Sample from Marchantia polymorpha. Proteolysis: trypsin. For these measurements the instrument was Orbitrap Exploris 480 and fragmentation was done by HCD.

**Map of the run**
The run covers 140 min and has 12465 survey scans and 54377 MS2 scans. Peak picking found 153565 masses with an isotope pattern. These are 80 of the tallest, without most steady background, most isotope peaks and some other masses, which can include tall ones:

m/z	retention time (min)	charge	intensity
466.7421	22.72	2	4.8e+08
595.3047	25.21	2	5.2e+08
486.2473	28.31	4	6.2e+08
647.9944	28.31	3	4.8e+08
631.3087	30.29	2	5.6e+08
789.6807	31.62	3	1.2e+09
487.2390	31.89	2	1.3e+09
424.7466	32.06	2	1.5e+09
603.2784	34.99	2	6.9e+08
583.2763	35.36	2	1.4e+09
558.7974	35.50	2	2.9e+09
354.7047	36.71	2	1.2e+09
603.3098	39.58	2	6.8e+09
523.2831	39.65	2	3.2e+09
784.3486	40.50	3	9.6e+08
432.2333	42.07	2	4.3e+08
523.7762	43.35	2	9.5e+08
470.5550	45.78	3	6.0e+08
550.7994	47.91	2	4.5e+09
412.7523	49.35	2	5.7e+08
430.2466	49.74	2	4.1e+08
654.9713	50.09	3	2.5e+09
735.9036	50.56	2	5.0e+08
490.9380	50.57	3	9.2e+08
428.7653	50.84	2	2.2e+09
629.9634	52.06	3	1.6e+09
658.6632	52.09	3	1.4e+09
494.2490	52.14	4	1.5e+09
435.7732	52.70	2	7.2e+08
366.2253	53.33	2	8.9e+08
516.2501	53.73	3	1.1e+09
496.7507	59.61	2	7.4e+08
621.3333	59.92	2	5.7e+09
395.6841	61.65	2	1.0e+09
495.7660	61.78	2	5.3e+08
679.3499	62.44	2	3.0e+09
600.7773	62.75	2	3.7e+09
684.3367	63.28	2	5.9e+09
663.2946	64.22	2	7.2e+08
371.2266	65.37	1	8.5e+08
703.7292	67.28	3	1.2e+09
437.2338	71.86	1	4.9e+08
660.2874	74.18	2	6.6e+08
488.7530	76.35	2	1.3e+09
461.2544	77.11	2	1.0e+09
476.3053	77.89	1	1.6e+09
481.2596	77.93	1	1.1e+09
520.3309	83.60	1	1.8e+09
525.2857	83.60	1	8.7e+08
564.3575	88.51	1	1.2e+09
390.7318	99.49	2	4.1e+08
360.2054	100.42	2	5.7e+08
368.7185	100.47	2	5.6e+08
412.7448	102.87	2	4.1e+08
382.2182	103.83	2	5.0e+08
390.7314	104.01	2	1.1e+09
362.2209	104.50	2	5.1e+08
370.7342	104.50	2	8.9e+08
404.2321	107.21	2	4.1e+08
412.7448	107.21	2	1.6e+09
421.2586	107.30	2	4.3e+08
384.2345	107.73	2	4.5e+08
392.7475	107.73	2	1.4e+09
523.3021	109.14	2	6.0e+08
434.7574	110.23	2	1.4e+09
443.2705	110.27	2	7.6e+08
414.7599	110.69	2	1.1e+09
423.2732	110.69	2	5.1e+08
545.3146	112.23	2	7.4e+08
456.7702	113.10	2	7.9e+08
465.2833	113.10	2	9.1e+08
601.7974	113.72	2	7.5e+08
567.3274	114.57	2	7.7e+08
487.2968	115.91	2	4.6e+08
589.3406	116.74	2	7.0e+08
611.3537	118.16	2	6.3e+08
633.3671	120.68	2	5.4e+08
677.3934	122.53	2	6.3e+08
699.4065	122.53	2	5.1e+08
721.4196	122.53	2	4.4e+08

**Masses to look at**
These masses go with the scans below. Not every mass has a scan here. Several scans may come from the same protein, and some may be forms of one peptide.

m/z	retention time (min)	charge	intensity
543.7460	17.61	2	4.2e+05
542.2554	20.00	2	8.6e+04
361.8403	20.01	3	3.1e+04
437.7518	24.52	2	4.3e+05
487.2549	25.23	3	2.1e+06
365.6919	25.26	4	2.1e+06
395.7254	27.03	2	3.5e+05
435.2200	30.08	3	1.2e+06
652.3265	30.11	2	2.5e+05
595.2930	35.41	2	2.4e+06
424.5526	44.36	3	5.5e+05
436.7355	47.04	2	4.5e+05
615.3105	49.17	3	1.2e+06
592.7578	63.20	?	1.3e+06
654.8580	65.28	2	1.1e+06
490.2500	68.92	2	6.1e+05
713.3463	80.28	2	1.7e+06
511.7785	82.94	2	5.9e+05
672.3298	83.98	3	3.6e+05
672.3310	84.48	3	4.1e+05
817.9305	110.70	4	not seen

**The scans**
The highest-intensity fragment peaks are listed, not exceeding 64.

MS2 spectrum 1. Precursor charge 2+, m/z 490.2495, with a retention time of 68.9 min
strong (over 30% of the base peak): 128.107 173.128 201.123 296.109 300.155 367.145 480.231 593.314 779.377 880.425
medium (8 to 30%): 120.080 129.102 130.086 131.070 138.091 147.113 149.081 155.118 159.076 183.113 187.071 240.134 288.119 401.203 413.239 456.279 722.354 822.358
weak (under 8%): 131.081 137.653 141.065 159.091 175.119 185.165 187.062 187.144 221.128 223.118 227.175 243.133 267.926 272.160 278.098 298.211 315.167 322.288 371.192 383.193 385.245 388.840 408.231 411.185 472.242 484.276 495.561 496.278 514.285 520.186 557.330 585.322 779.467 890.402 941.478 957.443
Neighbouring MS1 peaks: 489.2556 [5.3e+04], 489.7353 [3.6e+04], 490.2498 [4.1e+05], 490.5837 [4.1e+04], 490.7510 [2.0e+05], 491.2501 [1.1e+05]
Proposed peptides:
  VTGELLAC(+45.99)K: 0.99
Protein: non-specific serine/threonine protein kinase (AXG93_4530s1170, A0A176VW93)
Interpreted peaks:
m/z 129.10: y1-H2O
m/z 130.09: y1-NH3
m/z 131.08: int(TG-CO)
m/z 141.07: int(TG-H2O)
m/z 147.11: y1
m/z 159.08: int(TG)
m/z 173.13: a2
m/z 183.11: b2-H2O
m/z 187.07: int(GE)
m/z 201.12: b2
m/z 227.18: int(LL)
m/z 240.13: b3-H2O
m/z 243.13: int(EL)
m/z 278.10: y2-H2O
m/z 288.12: int(TGE)
m/z 296.11: y2
m/z 298.21: int(LLA)
m/z 300.16: int(GEL)
m/z 367.15: y3
m/z 401.20: int(TGEL)
m/z 413.24: int(GELL)
m/z 480.23: y4
m/z 593.31: y5
m/z 722.35: y6
m/z 779.38: y7
m/z 880.43: y8

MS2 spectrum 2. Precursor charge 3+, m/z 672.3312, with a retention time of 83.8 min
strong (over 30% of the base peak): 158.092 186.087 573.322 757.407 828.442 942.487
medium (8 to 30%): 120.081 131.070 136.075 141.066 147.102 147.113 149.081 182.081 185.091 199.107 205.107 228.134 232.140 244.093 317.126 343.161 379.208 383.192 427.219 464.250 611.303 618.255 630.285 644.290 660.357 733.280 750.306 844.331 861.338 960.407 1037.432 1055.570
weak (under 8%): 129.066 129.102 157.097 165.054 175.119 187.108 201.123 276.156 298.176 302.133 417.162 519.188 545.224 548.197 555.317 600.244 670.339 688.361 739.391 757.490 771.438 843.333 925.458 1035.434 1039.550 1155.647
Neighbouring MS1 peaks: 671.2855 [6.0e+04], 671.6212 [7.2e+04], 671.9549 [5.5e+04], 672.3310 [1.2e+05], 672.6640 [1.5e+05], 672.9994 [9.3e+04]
Proposed peptides:
  NAMSDVDQVINAPSPTVEK: 0.99
Protein: Uncharacterized protein (Mp_4g15120, A0AAF6BA33)
Interpreted peaks:
m/z 129.10: y1-H2O
m/z 147.11: y1
m/z 157.10: int(PS-CO)
m/z 158.09: a2
m/z 185.09: int(PS)
m/z 186.09: b2
m/z 199.11: int(PT)
m/z 201.12: int(TV)
m/z 228.13: int(QV)
m/z 244.09: int(DQ)
m/z 276.16: y2
m/z 298.18: int(PTV)
m/z 302.13: int(SDV)
m/z 317.13: b3
m/z 343.16: int(VDQ)
m/z 379.21: y7++
m/z 383.19: int(PSPT)
m/z 417.16: int(SDVD)
m/z 427.22: int(PTVE)
m/z 519.19: b5
m/z 555.32: y5-H2O
m/z 573.32: y5
m/z 600.24: b6-H2O
m/z 611.30: int(PSPTVE)
m/z 618.26: b6
m/z 660.36: y6
m/z 733.28: b7
m/z 739.39: y7-H2O
m/z 757.41: y7
m/z 828.44: y8
m/z 843.33: b8-H2O
m/z 861.34: b8
m/z 925.46: y9-NH3
m/z 942.49: y9
m/z 960.41: b9
m/z 1055.57: y10

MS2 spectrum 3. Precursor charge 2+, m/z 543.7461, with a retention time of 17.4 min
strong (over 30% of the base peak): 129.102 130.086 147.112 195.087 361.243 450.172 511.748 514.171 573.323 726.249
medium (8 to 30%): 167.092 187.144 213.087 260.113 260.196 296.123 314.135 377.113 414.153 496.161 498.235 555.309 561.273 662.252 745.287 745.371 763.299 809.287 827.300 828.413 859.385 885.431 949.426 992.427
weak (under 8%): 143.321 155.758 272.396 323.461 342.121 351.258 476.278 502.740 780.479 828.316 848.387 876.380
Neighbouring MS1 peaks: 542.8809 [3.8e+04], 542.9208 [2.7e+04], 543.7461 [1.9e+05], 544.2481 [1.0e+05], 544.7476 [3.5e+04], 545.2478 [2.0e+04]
Proposed peptides:
  HGM(+15.99)GDPDTLK: 0.99
Protein: non-specific serine/threonine protein kinase (AXG93_4530s1170, A0A176VW93)
Interpreted peaks:
m/z 129.10: y1-H2O
m/z 130.09: y1-NH3
m/z 147.11: y1
m/z 167.09: a2
m/z 195.09: b2
m/z 213.09: int(DP)
m/z 260.20: y2
m/z 296.12: int(PDT-H2O)
m/z 314.14: int(PDT)
m/z 342.12: b3
m/z 361.24: y3
m/z 377.11: int(GM(+15.99)GD)
m/z 414.15: b8++
m/z 450.17: b5-CH4SO
m/z 496.16: b5-H2O
m/z 511.75: precursor-CH4SO++
m/z 514.17: b5
m/z 555.31: y5-H2O
m/z 573.32: y5
m/z 662.25: b7-CH4SO
m/z 726.25: b7
m/z 745.37: y7
m/z 763.30: b8-CH4SO
m/z 809.29: b8-H2O
m/z 827.30: b8
m/z 828.41: y8-CH4SO
m/z 876.38: b9-CH4SO
m/z 885.43: y9-CH4SO
m/z 949.43: y9

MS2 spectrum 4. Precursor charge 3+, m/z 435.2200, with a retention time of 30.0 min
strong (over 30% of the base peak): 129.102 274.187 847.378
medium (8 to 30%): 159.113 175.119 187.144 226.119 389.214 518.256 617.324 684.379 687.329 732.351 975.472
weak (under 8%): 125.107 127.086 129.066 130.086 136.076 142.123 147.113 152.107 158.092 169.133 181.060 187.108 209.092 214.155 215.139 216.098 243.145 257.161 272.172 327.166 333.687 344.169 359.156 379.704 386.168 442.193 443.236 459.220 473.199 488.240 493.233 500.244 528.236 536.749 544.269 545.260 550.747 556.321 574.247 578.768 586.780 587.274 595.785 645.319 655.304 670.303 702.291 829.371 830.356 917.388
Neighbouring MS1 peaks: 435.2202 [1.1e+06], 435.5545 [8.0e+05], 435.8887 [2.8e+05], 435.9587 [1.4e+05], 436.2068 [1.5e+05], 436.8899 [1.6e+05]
Proposed peptides:
  LTNKDDVEDVR: 0.99
Protein: non-specific serine/threonine protein kinase (AXG93_4530s1170, A0A176VW93)
Interpreted peaks:
m/z 158.09: y1-NH3
m/z 175.12: y1
m/z 187.14: a2
m/z 215.14: b2
m/z 216.10: int(TN)
m/z 243.15: int(NK)
m/z 257.16: y2-NH3
m/z 274.19: y2
m/z 344.17: b6++
m/z 359.16: int(KDD)
m/z 389.21: y3
m/z 459.22: int(TNKD)
m/z 473.20: int(NKDD)
m/z 488.24: y8++
m/z 500.24: y4-H2O
m/z 518.26: y4
m/z 536.75: y9-NH3++
m/z 545.26: y9++
m/z 586.78: y10-H2O++
m/z 587.27: y10-NH3++
m/z 595.79: y10++
m/z 617.32: y5
m/z 670.30: b6-NH3
m/z 687.33: b6
m/z 732.35: y6
m/z 829.37: y7-H2O
m/z 830.36: y7-NH3
m/z 847.38: y7
m/z 975.47: y8

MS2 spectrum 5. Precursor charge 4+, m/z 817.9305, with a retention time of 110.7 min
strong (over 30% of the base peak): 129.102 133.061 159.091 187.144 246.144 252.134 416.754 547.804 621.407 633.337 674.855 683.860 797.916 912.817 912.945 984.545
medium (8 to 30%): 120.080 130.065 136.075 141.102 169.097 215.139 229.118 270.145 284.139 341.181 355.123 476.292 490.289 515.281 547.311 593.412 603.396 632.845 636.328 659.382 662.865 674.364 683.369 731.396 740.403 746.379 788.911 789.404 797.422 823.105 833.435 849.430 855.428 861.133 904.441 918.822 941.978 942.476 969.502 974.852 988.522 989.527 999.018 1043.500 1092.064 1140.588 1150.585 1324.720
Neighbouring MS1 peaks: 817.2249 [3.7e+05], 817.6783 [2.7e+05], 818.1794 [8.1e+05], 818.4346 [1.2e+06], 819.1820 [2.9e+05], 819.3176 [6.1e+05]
Proposed peptides:
  LTAHEVLSHPWISVDGEAPDKPLDNAVLSR at M+2: 0.60
Protein: non-specific serine/threonine protein kinase (AXG93_4530s1170, A0A176VW93), if the peptide is right
Interpreted peaks:
m/z 159.09: imm(W)
m/z 187.14: a2
m/z 215.14: b2
m/z 341.18: int(PDK)
m/z 633.34: b6-H2O
m/z 636.33: b11++
m/z 659.38: y6
m/z 662.87: y12++
m/z 683.86: b12-H2O++
m/z 941.98: y18++
m/z 942.48: y18++ 13C
m/z 984.55: y9
m/z 988.52: b9
m/z 989.53: b9 13C
m/z 1324.72: y12

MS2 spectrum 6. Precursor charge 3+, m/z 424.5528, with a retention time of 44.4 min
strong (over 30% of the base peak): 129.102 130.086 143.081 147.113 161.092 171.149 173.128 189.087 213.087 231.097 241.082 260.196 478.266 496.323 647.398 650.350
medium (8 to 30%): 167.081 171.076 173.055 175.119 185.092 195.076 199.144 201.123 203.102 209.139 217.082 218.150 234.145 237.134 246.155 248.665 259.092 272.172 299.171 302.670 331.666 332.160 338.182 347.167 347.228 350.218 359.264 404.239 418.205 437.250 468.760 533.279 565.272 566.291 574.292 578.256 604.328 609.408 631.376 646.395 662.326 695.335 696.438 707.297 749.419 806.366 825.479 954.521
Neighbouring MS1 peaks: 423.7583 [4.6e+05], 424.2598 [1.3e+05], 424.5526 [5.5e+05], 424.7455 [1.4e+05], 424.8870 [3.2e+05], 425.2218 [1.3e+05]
Proposed peptides:
  STEEESLHVLK: 0.99
Protein: Methyltransferase small domain-containing protein (AXG93_2415s1430, A0A176VW92)
Interpreted peaks:
m/z 129.10: y1-H2O
m/z 130.09: y1-NH3
m/z 147.11: y1
m/z 161.09: a2
m/z 171.08: b2-H2O
m/z 189.09: b2
m/z 248.67: y4++
m/z 260.20: y2
m/z 338.18: int(SLH)
m/z 350.22: int(LHV)
m/z 359.26: y3
m/z 404.24: y7-H2O++
m/z 437.25: int(SLHV)
m/z 468.76: y8-H2O++
m/z 496.32: y4
m/z 533.28: y9-H2O++
m/z 609.41: y5
m/z 696.44: y6
m/z 825.48: y7
m/z 954.52: y8

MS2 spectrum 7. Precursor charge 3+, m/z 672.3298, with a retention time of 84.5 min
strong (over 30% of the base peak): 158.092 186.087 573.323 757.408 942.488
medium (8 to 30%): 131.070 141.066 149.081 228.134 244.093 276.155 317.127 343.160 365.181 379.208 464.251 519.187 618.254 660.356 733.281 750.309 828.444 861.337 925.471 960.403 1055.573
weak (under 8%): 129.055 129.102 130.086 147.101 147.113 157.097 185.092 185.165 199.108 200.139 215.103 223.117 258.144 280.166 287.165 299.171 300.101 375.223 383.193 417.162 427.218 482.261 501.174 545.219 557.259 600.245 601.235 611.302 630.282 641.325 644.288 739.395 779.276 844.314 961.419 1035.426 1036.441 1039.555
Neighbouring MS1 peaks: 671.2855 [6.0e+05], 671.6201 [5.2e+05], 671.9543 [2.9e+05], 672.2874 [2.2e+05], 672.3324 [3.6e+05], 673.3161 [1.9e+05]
Same precursor as scan 2. Recurring here: scan 2's y2, y5, y6, y7, y7++, y8, y9 and y10.
Proposed peptides:
  NAMSDVDQVINAPSPTVEK: 0.99
Protein: Uncharacterized protein (Mp_4g15120, A0AAF6BA33)
Interpreted peaks:
m/z 129.10: y1-H2O
m/z 130.09: y1-NH3
m/z 147.11: y1
m/z 157.10: int(PS-CO)
m/z 158.09: a2
m/z 185.09: int(PS)
m/z 186.09: b2
m/z 199.11: int(PT)
m/z 200.14: int(QV-CO)
m/z 215.10: int(DV)
m/z 228.13: int(QV)
m/z 244.09: int(DQ)
m/z 258.14: y2-H2O
m/z 276.16: y2
m/z 287.17: y5++
m/z 299.17: int(INA)
m/z 300.10: b3-NH3
m/z 317.13: b3
m/z 343.16: int(VDQ)
m/z 375.22: y3
m/z 379.21: y7++
m/z 383.19: int(PSPT)
m/z 417.16: int(SDVD)
m/z 427.22: int(PTVE)
m/z 482.26: int(PSPTV)
m/z 501.17: b5-H2O
m/z 519.19: b5
m/z 573.32: y5
m/z 600.25: b6-H2O
m/z 611.30: int(PSPTVE)
m/z 618.25: b6
m/z 660.36: y6
m/z 733.28: b7
m/z 739.40: y7-H2O
m/z 757.41: y7
m/z 828.44: y8
m/z 844.31: b8-NH3
m/z 861.34: b8
m/z 942.49: y9
m/z 960.40: b9
m/z 1055.57: y10

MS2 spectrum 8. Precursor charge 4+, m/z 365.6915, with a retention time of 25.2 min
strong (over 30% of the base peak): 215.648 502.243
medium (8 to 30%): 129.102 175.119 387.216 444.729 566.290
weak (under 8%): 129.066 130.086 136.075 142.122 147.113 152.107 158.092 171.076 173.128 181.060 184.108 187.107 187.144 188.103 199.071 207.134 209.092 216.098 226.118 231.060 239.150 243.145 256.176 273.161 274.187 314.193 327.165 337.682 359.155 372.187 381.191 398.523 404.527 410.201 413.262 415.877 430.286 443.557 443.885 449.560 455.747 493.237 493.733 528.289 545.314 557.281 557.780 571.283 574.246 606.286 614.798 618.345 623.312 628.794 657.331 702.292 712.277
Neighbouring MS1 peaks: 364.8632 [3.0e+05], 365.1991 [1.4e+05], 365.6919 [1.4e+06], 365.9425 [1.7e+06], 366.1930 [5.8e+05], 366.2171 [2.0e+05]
Compared with scan 4, the neutral mass is about 156.10 Da heavier. Recurring here: that scan's y1. Moved by the same mass, divided by the ion's charge: that scan's y2 to 430.29 (y3 here), y3 to 545.31 (y4 here), y8++ to 566.29 (y9++ here), y9++ to 623.31 (y10++ here).
Proposed peptides:
  LTNKDDVEDVRR: 0.99
Protein: non-specific serine/threonine protein kinase (AXG93_4530s1170, A0A176VW93)
Interpreted peaks:
m/z 158.09: y1-NH3
m/z 175.12: y1
m/z 187.14: a2
m/z 188.10: int(TN-CO)
m/z 207.13: y3-NH3++
m/z 215.65: y3++
m/z 216.10: int(TN)
m/z 231.06: int(DD)
m/z 243.15: int(NK)
m/z 256.18: int(VR)
m/z 273.16: y4++
m/z 314.19: y2-NH3
m/z 337.68: y5++
m/z 359.16: int(KDD)
m/z 387.22: y6++
m/z 413.26: y3-NH3
m/z 415.88: y10+++
m/z 430.29: y3
m/z 444.73: y7++
m/z 449.56: y11+++
m/z 493.24: y8-H2O++
m/z 493.73: y8-NH3++
m/z 502.24: y8++
m/z 528.29: y4-NH3
m/z 545.31: y4
m/z 557.28: y9-H2O++
m/z 557.78: y9-NH3++
m/z 566.29: y9++
m/z 614.80: y10-NH3++
m/z 623.31: y10++
m/z 657.33: y5-NH3

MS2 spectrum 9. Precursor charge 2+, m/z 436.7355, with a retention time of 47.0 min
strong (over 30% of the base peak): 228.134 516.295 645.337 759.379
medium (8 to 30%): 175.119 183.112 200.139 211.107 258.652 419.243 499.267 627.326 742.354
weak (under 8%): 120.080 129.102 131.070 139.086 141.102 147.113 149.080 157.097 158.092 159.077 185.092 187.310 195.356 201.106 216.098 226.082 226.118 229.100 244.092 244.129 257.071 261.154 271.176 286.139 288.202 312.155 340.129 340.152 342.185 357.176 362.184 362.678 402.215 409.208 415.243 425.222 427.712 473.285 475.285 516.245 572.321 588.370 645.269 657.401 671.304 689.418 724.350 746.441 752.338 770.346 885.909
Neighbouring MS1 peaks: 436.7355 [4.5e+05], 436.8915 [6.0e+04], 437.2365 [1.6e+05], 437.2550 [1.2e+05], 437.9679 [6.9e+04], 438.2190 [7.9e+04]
Proposed peptides:
  LNEPMIR: 0.99
Protein: NADH dehydrogenase [ubiquinone] iron-sulfur protein 1, mitochondrial (AXG93_2423s1290, A0A176VNQ2)
Interpreted peaks:
m/z 158.09: y1-NH3
m/z 175.12: y1
m/z 200.14: a2
m/z 201.11: int(PM-CO)
m/z 211.11: b2-NH3
m/z 216.10: int(NE-CO)
m/z 226.08: int(NE-H2O)
m/z 228.13: b2
m/z 229.10: int(PM)
m/z 244.09: int(NE)
m/z 258.65: y4++
m/z 271.18: y2-NH3
m/z 288.20: y2
m/z 340.15: b3-NH3
m/z 342.19: int(PMI)
m/z 357.18: b3
m/z 402.22: y3-NH3
m/z 419.24: y3
m/z 499.27: y4-NH3
m/z 516.30: y4
m/z 627.33: y5-H2O
m/z 645.34: y5
m/z 742.35: y6-NH3
m/z 759.38: y6

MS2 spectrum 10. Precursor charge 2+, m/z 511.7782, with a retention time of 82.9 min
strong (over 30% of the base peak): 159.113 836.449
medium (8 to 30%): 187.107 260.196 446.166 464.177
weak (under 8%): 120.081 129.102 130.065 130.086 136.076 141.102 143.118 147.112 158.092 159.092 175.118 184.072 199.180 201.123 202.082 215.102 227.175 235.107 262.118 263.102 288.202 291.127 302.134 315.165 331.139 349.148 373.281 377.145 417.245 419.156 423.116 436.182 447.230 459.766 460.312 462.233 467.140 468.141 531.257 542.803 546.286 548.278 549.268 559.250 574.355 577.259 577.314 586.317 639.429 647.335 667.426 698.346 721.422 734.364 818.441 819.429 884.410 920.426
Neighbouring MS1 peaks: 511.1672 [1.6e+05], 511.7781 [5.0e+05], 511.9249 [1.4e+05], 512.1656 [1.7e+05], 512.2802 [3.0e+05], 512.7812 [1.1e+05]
Proposed peptides:
  SVDFNSILK: 0.99
Protein: Nucleolar complex protein 2 homolog (AXG93_3233s1090, A0A176WB25)
Interpreted peaks:
m/z 120.08: imm(F)
m/z 129.10: y1-H2O
m/z 130.09: y1-NH3
m/z 147.11: y1
m/z 159.11: a2
m/z 184.07: int(NS-H2O)
m/z 187.11: b2
m/z 199.18: int(IL-CO)
m/z 201.12: int(SI)
m/z 202.08: int(NS)
m/z 215.10: int(VD)
m/z 227.18: int(IL)
m/z 235.11: int(DF-CO)
m/z 260.20: y2
m/z 262.12: int(FN)
m/z 263.10: int(DF)
m/z 302.13: b3
m/z 315.17: int(NSI)
m/z 331.14: int(FNS-H2O)
m/z 349.15: int(FNS)
m/z 373.28: y3
m/z 377.15: int(DFN)
m/z 460.31: y4
m/z 462.23: int(FNSI)
m/z 464.18: int(DFNS)
m/z 574.36: y5
m/z 721.42: y6
m/z 818.44: y7-H2O
m/z 819.43: y7-NH3
m/z 836.45: y7

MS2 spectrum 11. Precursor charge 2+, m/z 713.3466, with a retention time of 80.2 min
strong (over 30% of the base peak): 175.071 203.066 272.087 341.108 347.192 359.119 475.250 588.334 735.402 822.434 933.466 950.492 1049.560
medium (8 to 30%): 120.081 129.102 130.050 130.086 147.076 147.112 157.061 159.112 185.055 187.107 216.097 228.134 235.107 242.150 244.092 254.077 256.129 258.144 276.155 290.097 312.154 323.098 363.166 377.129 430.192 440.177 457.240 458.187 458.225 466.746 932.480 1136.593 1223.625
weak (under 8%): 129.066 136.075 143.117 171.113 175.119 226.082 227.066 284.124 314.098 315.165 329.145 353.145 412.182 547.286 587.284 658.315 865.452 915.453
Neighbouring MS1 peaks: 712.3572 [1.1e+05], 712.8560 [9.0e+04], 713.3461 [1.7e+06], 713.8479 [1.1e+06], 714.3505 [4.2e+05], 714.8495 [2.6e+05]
Proposed peptides:
  DSSSVQSFLQAEK: 0.99
Protein: Nucleolar complex protein 2 homolog (AXG93_3233s1090, A0A176WB25)
Interpreted peaks:
m/z 120.08: imm(F)
m/z 129.10: y1-H2O
m/z 130.09: y1-NH3
m/z 147.11: y1
m/z 159.11: int(SV-CO)
m/z 175.07: a2
m/z 185.06: b2-H2O
m/z 187.11: int(SV)
m/z 203.07: b2
m/z 216.10: int(QS)
m/z 228.13: int(VQ)
m/z 235.11: int(SF)
m/z 242.15: int(LQ)
m/z 258.14: y2-H2O
m/z 272.09: b3-H2O
m/z 276.16: y2
m/z 290.10: b3
m/z 315.17: int(SVQ)
m/z 329.15: int(QAE)
m/z 347.19: y3
m/z 359.12: b4-H2O
m/z 363.17: int(QSF)
m/z 377.13: b4
m/z 457.24: y4-H2O
m/z 458.19: b5-H2O
m/z 458.23: y4-NH3
m/z 466.75: y8-H2O++
m/z 475.25: y4
m/z 588.33: y5
m/z 735.40: y6
m/z 822.43: y7
m/z 932.48: y8-H2O
m/z 933.47: y8-NH3
m/z 950.49: y8
m/z 1049.56: y9
m/z 1136.59: y10
m/z 1223.63: y11

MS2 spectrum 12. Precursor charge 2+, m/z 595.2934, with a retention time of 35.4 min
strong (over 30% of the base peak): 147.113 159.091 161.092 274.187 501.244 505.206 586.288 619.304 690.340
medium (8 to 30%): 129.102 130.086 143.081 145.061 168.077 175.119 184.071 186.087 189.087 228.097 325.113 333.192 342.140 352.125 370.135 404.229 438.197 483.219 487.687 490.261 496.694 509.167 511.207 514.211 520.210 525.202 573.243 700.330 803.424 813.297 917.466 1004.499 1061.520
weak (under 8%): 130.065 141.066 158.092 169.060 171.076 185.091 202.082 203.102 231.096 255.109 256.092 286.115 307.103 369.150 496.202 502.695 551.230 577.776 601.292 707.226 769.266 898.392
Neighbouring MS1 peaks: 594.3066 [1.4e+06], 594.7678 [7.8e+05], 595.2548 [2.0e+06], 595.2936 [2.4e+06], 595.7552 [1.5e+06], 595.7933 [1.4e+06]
Proposed peptides:
  QGSNLAESEVR: 0.99
Protein: non-specific serine/threonine protein kinase (AXG93_4530s1170, A0A176VW93)
Interpreted peaks:
m/z 145.06: int(GS)
m/z 158.09: a2
m/z 168.08: b2-H2O
m/z 169.06: b2-NH3
m/z 175.12: y1
m/z 184.07: int(SN-H2O)
m/z 186.09: b2
m/z 202.08: int(SN)
m/z 255.11: b3-H2O
m/z 256.09: b3-NH3
m/z 274.19: y2
m/z 369.15: b4-H2O
m/z 370.14: b4-NH3
m/z 483.22: b5-NH3
m/z 490.26: y4
m/z 586.29: precursor-H2O++
m/z 601.29: y5-H2O
m/z 619.30: y5
m/z 690.34: y6
m/z 700.33: b7
m/z 803.42: y7
m/z 898.39: b9-H2O
m/z 917.47: y8
m/z 1004.50: y9
m/z 1061.52: y10

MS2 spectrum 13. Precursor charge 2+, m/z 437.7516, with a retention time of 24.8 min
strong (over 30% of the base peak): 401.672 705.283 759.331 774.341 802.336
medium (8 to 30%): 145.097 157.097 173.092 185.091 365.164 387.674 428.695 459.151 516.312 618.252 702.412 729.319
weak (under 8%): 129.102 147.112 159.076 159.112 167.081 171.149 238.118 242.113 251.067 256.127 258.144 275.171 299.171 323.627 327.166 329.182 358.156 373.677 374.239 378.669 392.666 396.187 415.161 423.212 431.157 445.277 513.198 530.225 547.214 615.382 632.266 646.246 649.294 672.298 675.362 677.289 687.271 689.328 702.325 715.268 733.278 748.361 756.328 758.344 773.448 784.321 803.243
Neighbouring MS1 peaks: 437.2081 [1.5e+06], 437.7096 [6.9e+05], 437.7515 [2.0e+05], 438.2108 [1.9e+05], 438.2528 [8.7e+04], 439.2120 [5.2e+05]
Proposed peptides:
  TASVAAVGAK: 0.90
Protein: NADH dehydrogenase [ubiquinone] iron-sulfur protein 1, mitochondrial (AXG93_2423s1290, A0A176VNQ2)
Interpreted peaks:
m/z 129.10: y1-H2O
m/z 145.10: a2
m/z 147.11: y1
m/z 173.09: b2
m/z 242.11: b3-H2O
m/z 258.14: y3-NH3
m/z 275.17: y3
m/z 374.24: y4
m/z 445.28: y5
m/z 516.31: y6
m/z 615.38: y7
m/z 702.41: y8
m/z 773.45: y9

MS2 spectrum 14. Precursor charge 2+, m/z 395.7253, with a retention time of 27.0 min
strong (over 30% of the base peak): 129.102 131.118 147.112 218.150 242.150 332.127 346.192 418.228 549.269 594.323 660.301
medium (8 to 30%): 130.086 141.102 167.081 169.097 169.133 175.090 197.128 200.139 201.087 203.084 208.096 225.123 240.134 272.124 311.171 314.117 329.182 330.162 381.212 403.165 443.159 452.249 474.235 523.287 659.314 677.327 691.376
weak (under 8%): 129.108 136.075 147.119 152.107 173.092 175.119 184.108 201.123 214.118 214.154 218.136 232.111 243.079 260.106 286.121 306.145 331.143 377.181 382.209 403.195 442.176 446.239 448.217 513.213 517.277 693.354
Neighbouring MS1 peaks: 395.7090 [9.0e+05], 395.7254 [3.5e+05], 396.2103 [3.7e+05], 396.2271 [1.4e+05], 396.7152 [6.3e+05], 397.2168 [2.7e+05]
Proposed peptides:
  VPAAAYAK: 0.99
Protein: STI1 domain-containing protein (AXG93_3426s1030, A0A176VC37)
Interpreted peaks:
m/z 129.10: y1-H2O
m/z 130.09: y1-NH3
m/z 136.08: imm(Y)
m/z 147.11: y1
m/z 169.13: a2
m/z 197.13: b2
m/z 200.14: y2-H2O
m/z 201.12: y2-NH3
m/z 214.12: int(AAA)
m/z 218.15: y2
m/z 240.13: int(PAA)
m/z 306.15: int(AAY)
m/z 311.17: int(PAAA)
m/z 346.19: y7++
m/z 377.18: int(AAAY)
m/z 381.21: y3
m/z 452.25: y4
m/z 474.24: int(PAAAY)
m/z 523.29: y5
m/z 594.32: y6
m/z 691.38: y7

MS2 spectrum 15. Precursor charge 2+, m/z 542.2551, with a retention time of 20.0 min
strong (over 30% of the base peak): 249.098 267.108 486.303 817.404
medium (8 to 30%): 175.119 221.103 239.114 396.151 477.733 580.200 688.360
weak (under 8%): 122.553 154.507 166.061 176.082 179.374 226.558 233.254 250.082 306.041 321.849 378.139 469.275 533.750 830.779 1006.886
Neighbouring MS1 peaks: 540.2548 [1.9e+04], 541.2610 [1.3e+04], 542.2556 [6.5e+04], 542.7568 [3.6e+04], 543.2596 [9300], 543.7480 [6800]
Proposed peptides:
  EHESDPTLR: 0.99
Protein: C3H1-type domain-containing protein (AXG93_1998s1290, A0A176VLQ4)
Interpreted peaks:
m/z 175.12: y1
m/z 239.11: a2
m/z 249.10: b2-H2O
m/z 267.11: b2
m/z 378.14: b3-H2O
m/z 396.15: b3
m/z 469.28: y4-NH3
m/z 477.73: y8++
m/z 486.30: y4
m/z 580.20: b5-H2O
m/z 688.36: y6
m/z 817.40: y7

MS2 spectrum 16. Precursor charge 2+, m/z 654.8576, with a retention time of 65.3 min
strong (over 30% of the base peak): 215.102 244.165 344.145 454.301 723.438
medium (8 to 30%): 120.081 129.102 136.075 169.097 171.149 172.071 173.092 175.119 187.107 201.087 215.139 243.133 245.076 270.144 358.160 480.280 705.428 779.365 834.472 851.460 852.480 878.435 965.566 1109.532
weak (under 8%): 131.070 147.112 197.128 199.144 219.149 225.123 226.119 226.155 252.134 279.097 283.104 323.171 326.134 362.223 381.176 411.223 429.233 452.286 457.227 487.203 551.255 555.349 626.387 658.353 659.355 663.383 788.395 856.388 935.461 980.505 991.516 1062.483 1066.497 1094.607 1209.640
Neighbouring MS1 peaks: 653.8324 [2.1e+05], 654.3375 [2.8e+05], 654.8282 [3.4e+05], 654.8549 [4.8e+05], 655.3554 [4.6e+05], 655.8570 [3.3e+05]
Proposed peptides:
  VDELEPATPLPK: 0.99
Protein: NADH dehydrogenase [ubiquinone] iron-sulfur protein 1, mitochondrial (AXG93_2423s1290, A0A176VNQ2)
Interpreted peaks:
m/z 129.10: y1-H2O
m/z 147.11: y1
m/z 169.10: int(PA)
m/z 173.09: int(AT)
m/z 187.11: a2
m/z 215.10: b2
m/z 215.14: int(EL-CO)
m/z 225.12: int(EL-H2O)
m/z 226.16: y2-H2O
m/z 243.13: int(EL)
m/z 244.17: y2
m/z 245.08: int(DE)
m/z 252.13: int(PAT-H2O)
m/z 270.14: int(PAT)
m/z 326.13: b3-H2O
m/z 344.15: b3
m/z 358.16: int(DEL)
m/z 362.22: y7++
m/z 411.22: int(LEPA)
m/z 429.23: a4
m/z 454.30: y4
m/z 457.23: b4
m/z 480.28: int(PATPL)
m/z 487.20: int(DELE)
m/z 555.35: y5
m/z 626.39: y6
m/z 705.43: y7-H2O
m/z 723.44: y7
m/z 834.47: y8-H2O
m/z 852.48: y8
m/z 965.57: y9
m/z 1094.61: y10
m/z 1209.64: y11

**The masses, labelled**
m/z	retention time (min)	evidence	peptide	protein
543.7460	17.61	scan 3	HGM(+15.99)GDPDTLK	non-specific serine/threonine protein kinase (A0A176VW93)
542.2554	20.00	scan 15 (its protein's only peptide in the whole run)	EHESDPTLR	C3H1-type domain-containing protein (A0A176VLQ4) (rests on one peptide)
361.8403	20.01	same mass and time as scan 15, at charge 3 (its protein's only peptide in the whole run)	EHESDPTLR	C3H1-type domain-containing protein (A0A176VLQ4) (rests on one peptide)
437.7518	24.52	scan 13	TASVAAVGAK	NADH dehydrogenase [ubiquinone] iron-sulfur protein 1, mitochondrial (A0A176VNQ2)
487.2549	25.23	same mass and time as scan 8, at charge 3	LTNKDDVEDVRR	non-specific serine/threonine protein kinase (A0A176VW93)
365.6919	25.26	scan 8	LTNKDDVEDVRR	non-specific serine/threonine protein kinase (A0A176VW93)
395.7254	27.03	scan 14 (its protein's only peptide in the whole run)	VPAAAYAK	STI1 domain-containing protein (A0A176VC37) (rests on one peptide)
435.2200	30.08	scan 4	LTNKDDVEDVR	non-specific serine/threonine protein kinase (A0A176VW93)
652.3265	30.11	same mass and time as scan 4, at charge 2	LTNKDDVEDVR	non-specific serine/threonine protein kinase (A0A176VW93)
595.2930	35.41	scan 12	QGSNLAESEVR	non-specific serine/threonine protein kinase (A0A176VW93)
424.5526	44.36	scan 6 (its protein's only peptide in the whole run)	STEEESLHVLK	Methyltransferase small domain-containing protein (A0A176VW92) (rests on one peptide)
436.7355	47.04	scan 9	LNEPMIR	NADH dehydrogenase [ubiquinone] iron-sulfur protein 1, mitochondrial (A0A176VNQ2)
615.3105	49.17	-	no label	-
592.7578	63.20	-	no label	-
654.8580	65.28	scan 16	VDELEPATPLPK	NADH dehydrogenase [ubiquinone] iron-sulfur protein 1, mitochondrial (A0A176VNQ2)
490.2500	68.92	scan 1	VTGELLAC(+45.99)K	non-specific serine/threonine protein kinase (A0A176VW93)
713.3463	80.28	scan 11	DSSSVQSFLQAEK	Nucleolar complex protein 2 homolog (A0A176WB25)
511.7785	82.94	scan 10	SVDFNSILK	Nucleolar complex protein 2 homolog (A0A176WB25)
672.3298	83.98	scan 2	NAMSDVDQVINAPSPTVEK	Uncharacterized protein (A0AAF6BA33)
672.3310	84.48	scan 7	NAMSDVDQVINAPSPTVEK	Uncharacterized protein (A0AAF6BA33)
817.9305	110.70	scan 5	LTAHEVLSHPWISVDGEAPDKPLDNAVLSR at M+2 (uncertain)	non-specific serine/threonine protein kinase (A0A176VW93), if the peptide is right

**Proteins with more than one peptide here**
- Scans 1, 3, 4, 8 and 12: 5 peptides of non-specific serine/threonine protein kinase (AXG93_4530s1170, A0A176VW93). These scans cover residues 102-110, 117-128, 414-424 and 486-495 of its 588 residues. Scan 5 may belong here too.
- Scans 9, 13 and 16: 3 peptides of NADH dehydrogenase [ubiquinone] iron-sulfur protein 1, mitochondrial (AXG93_2423s1290, A0A176VNQ2). These scans cover residues 100-109, 388-394 and 737-748 of its 793 residues.
- Scans 10 and 11: 2 peptides of Nucleolar complex protein 2 homolog (AXG93_3233s1090, A0A176WB25). These scans cover residues 500-508 and 598-610 of its 816 residues.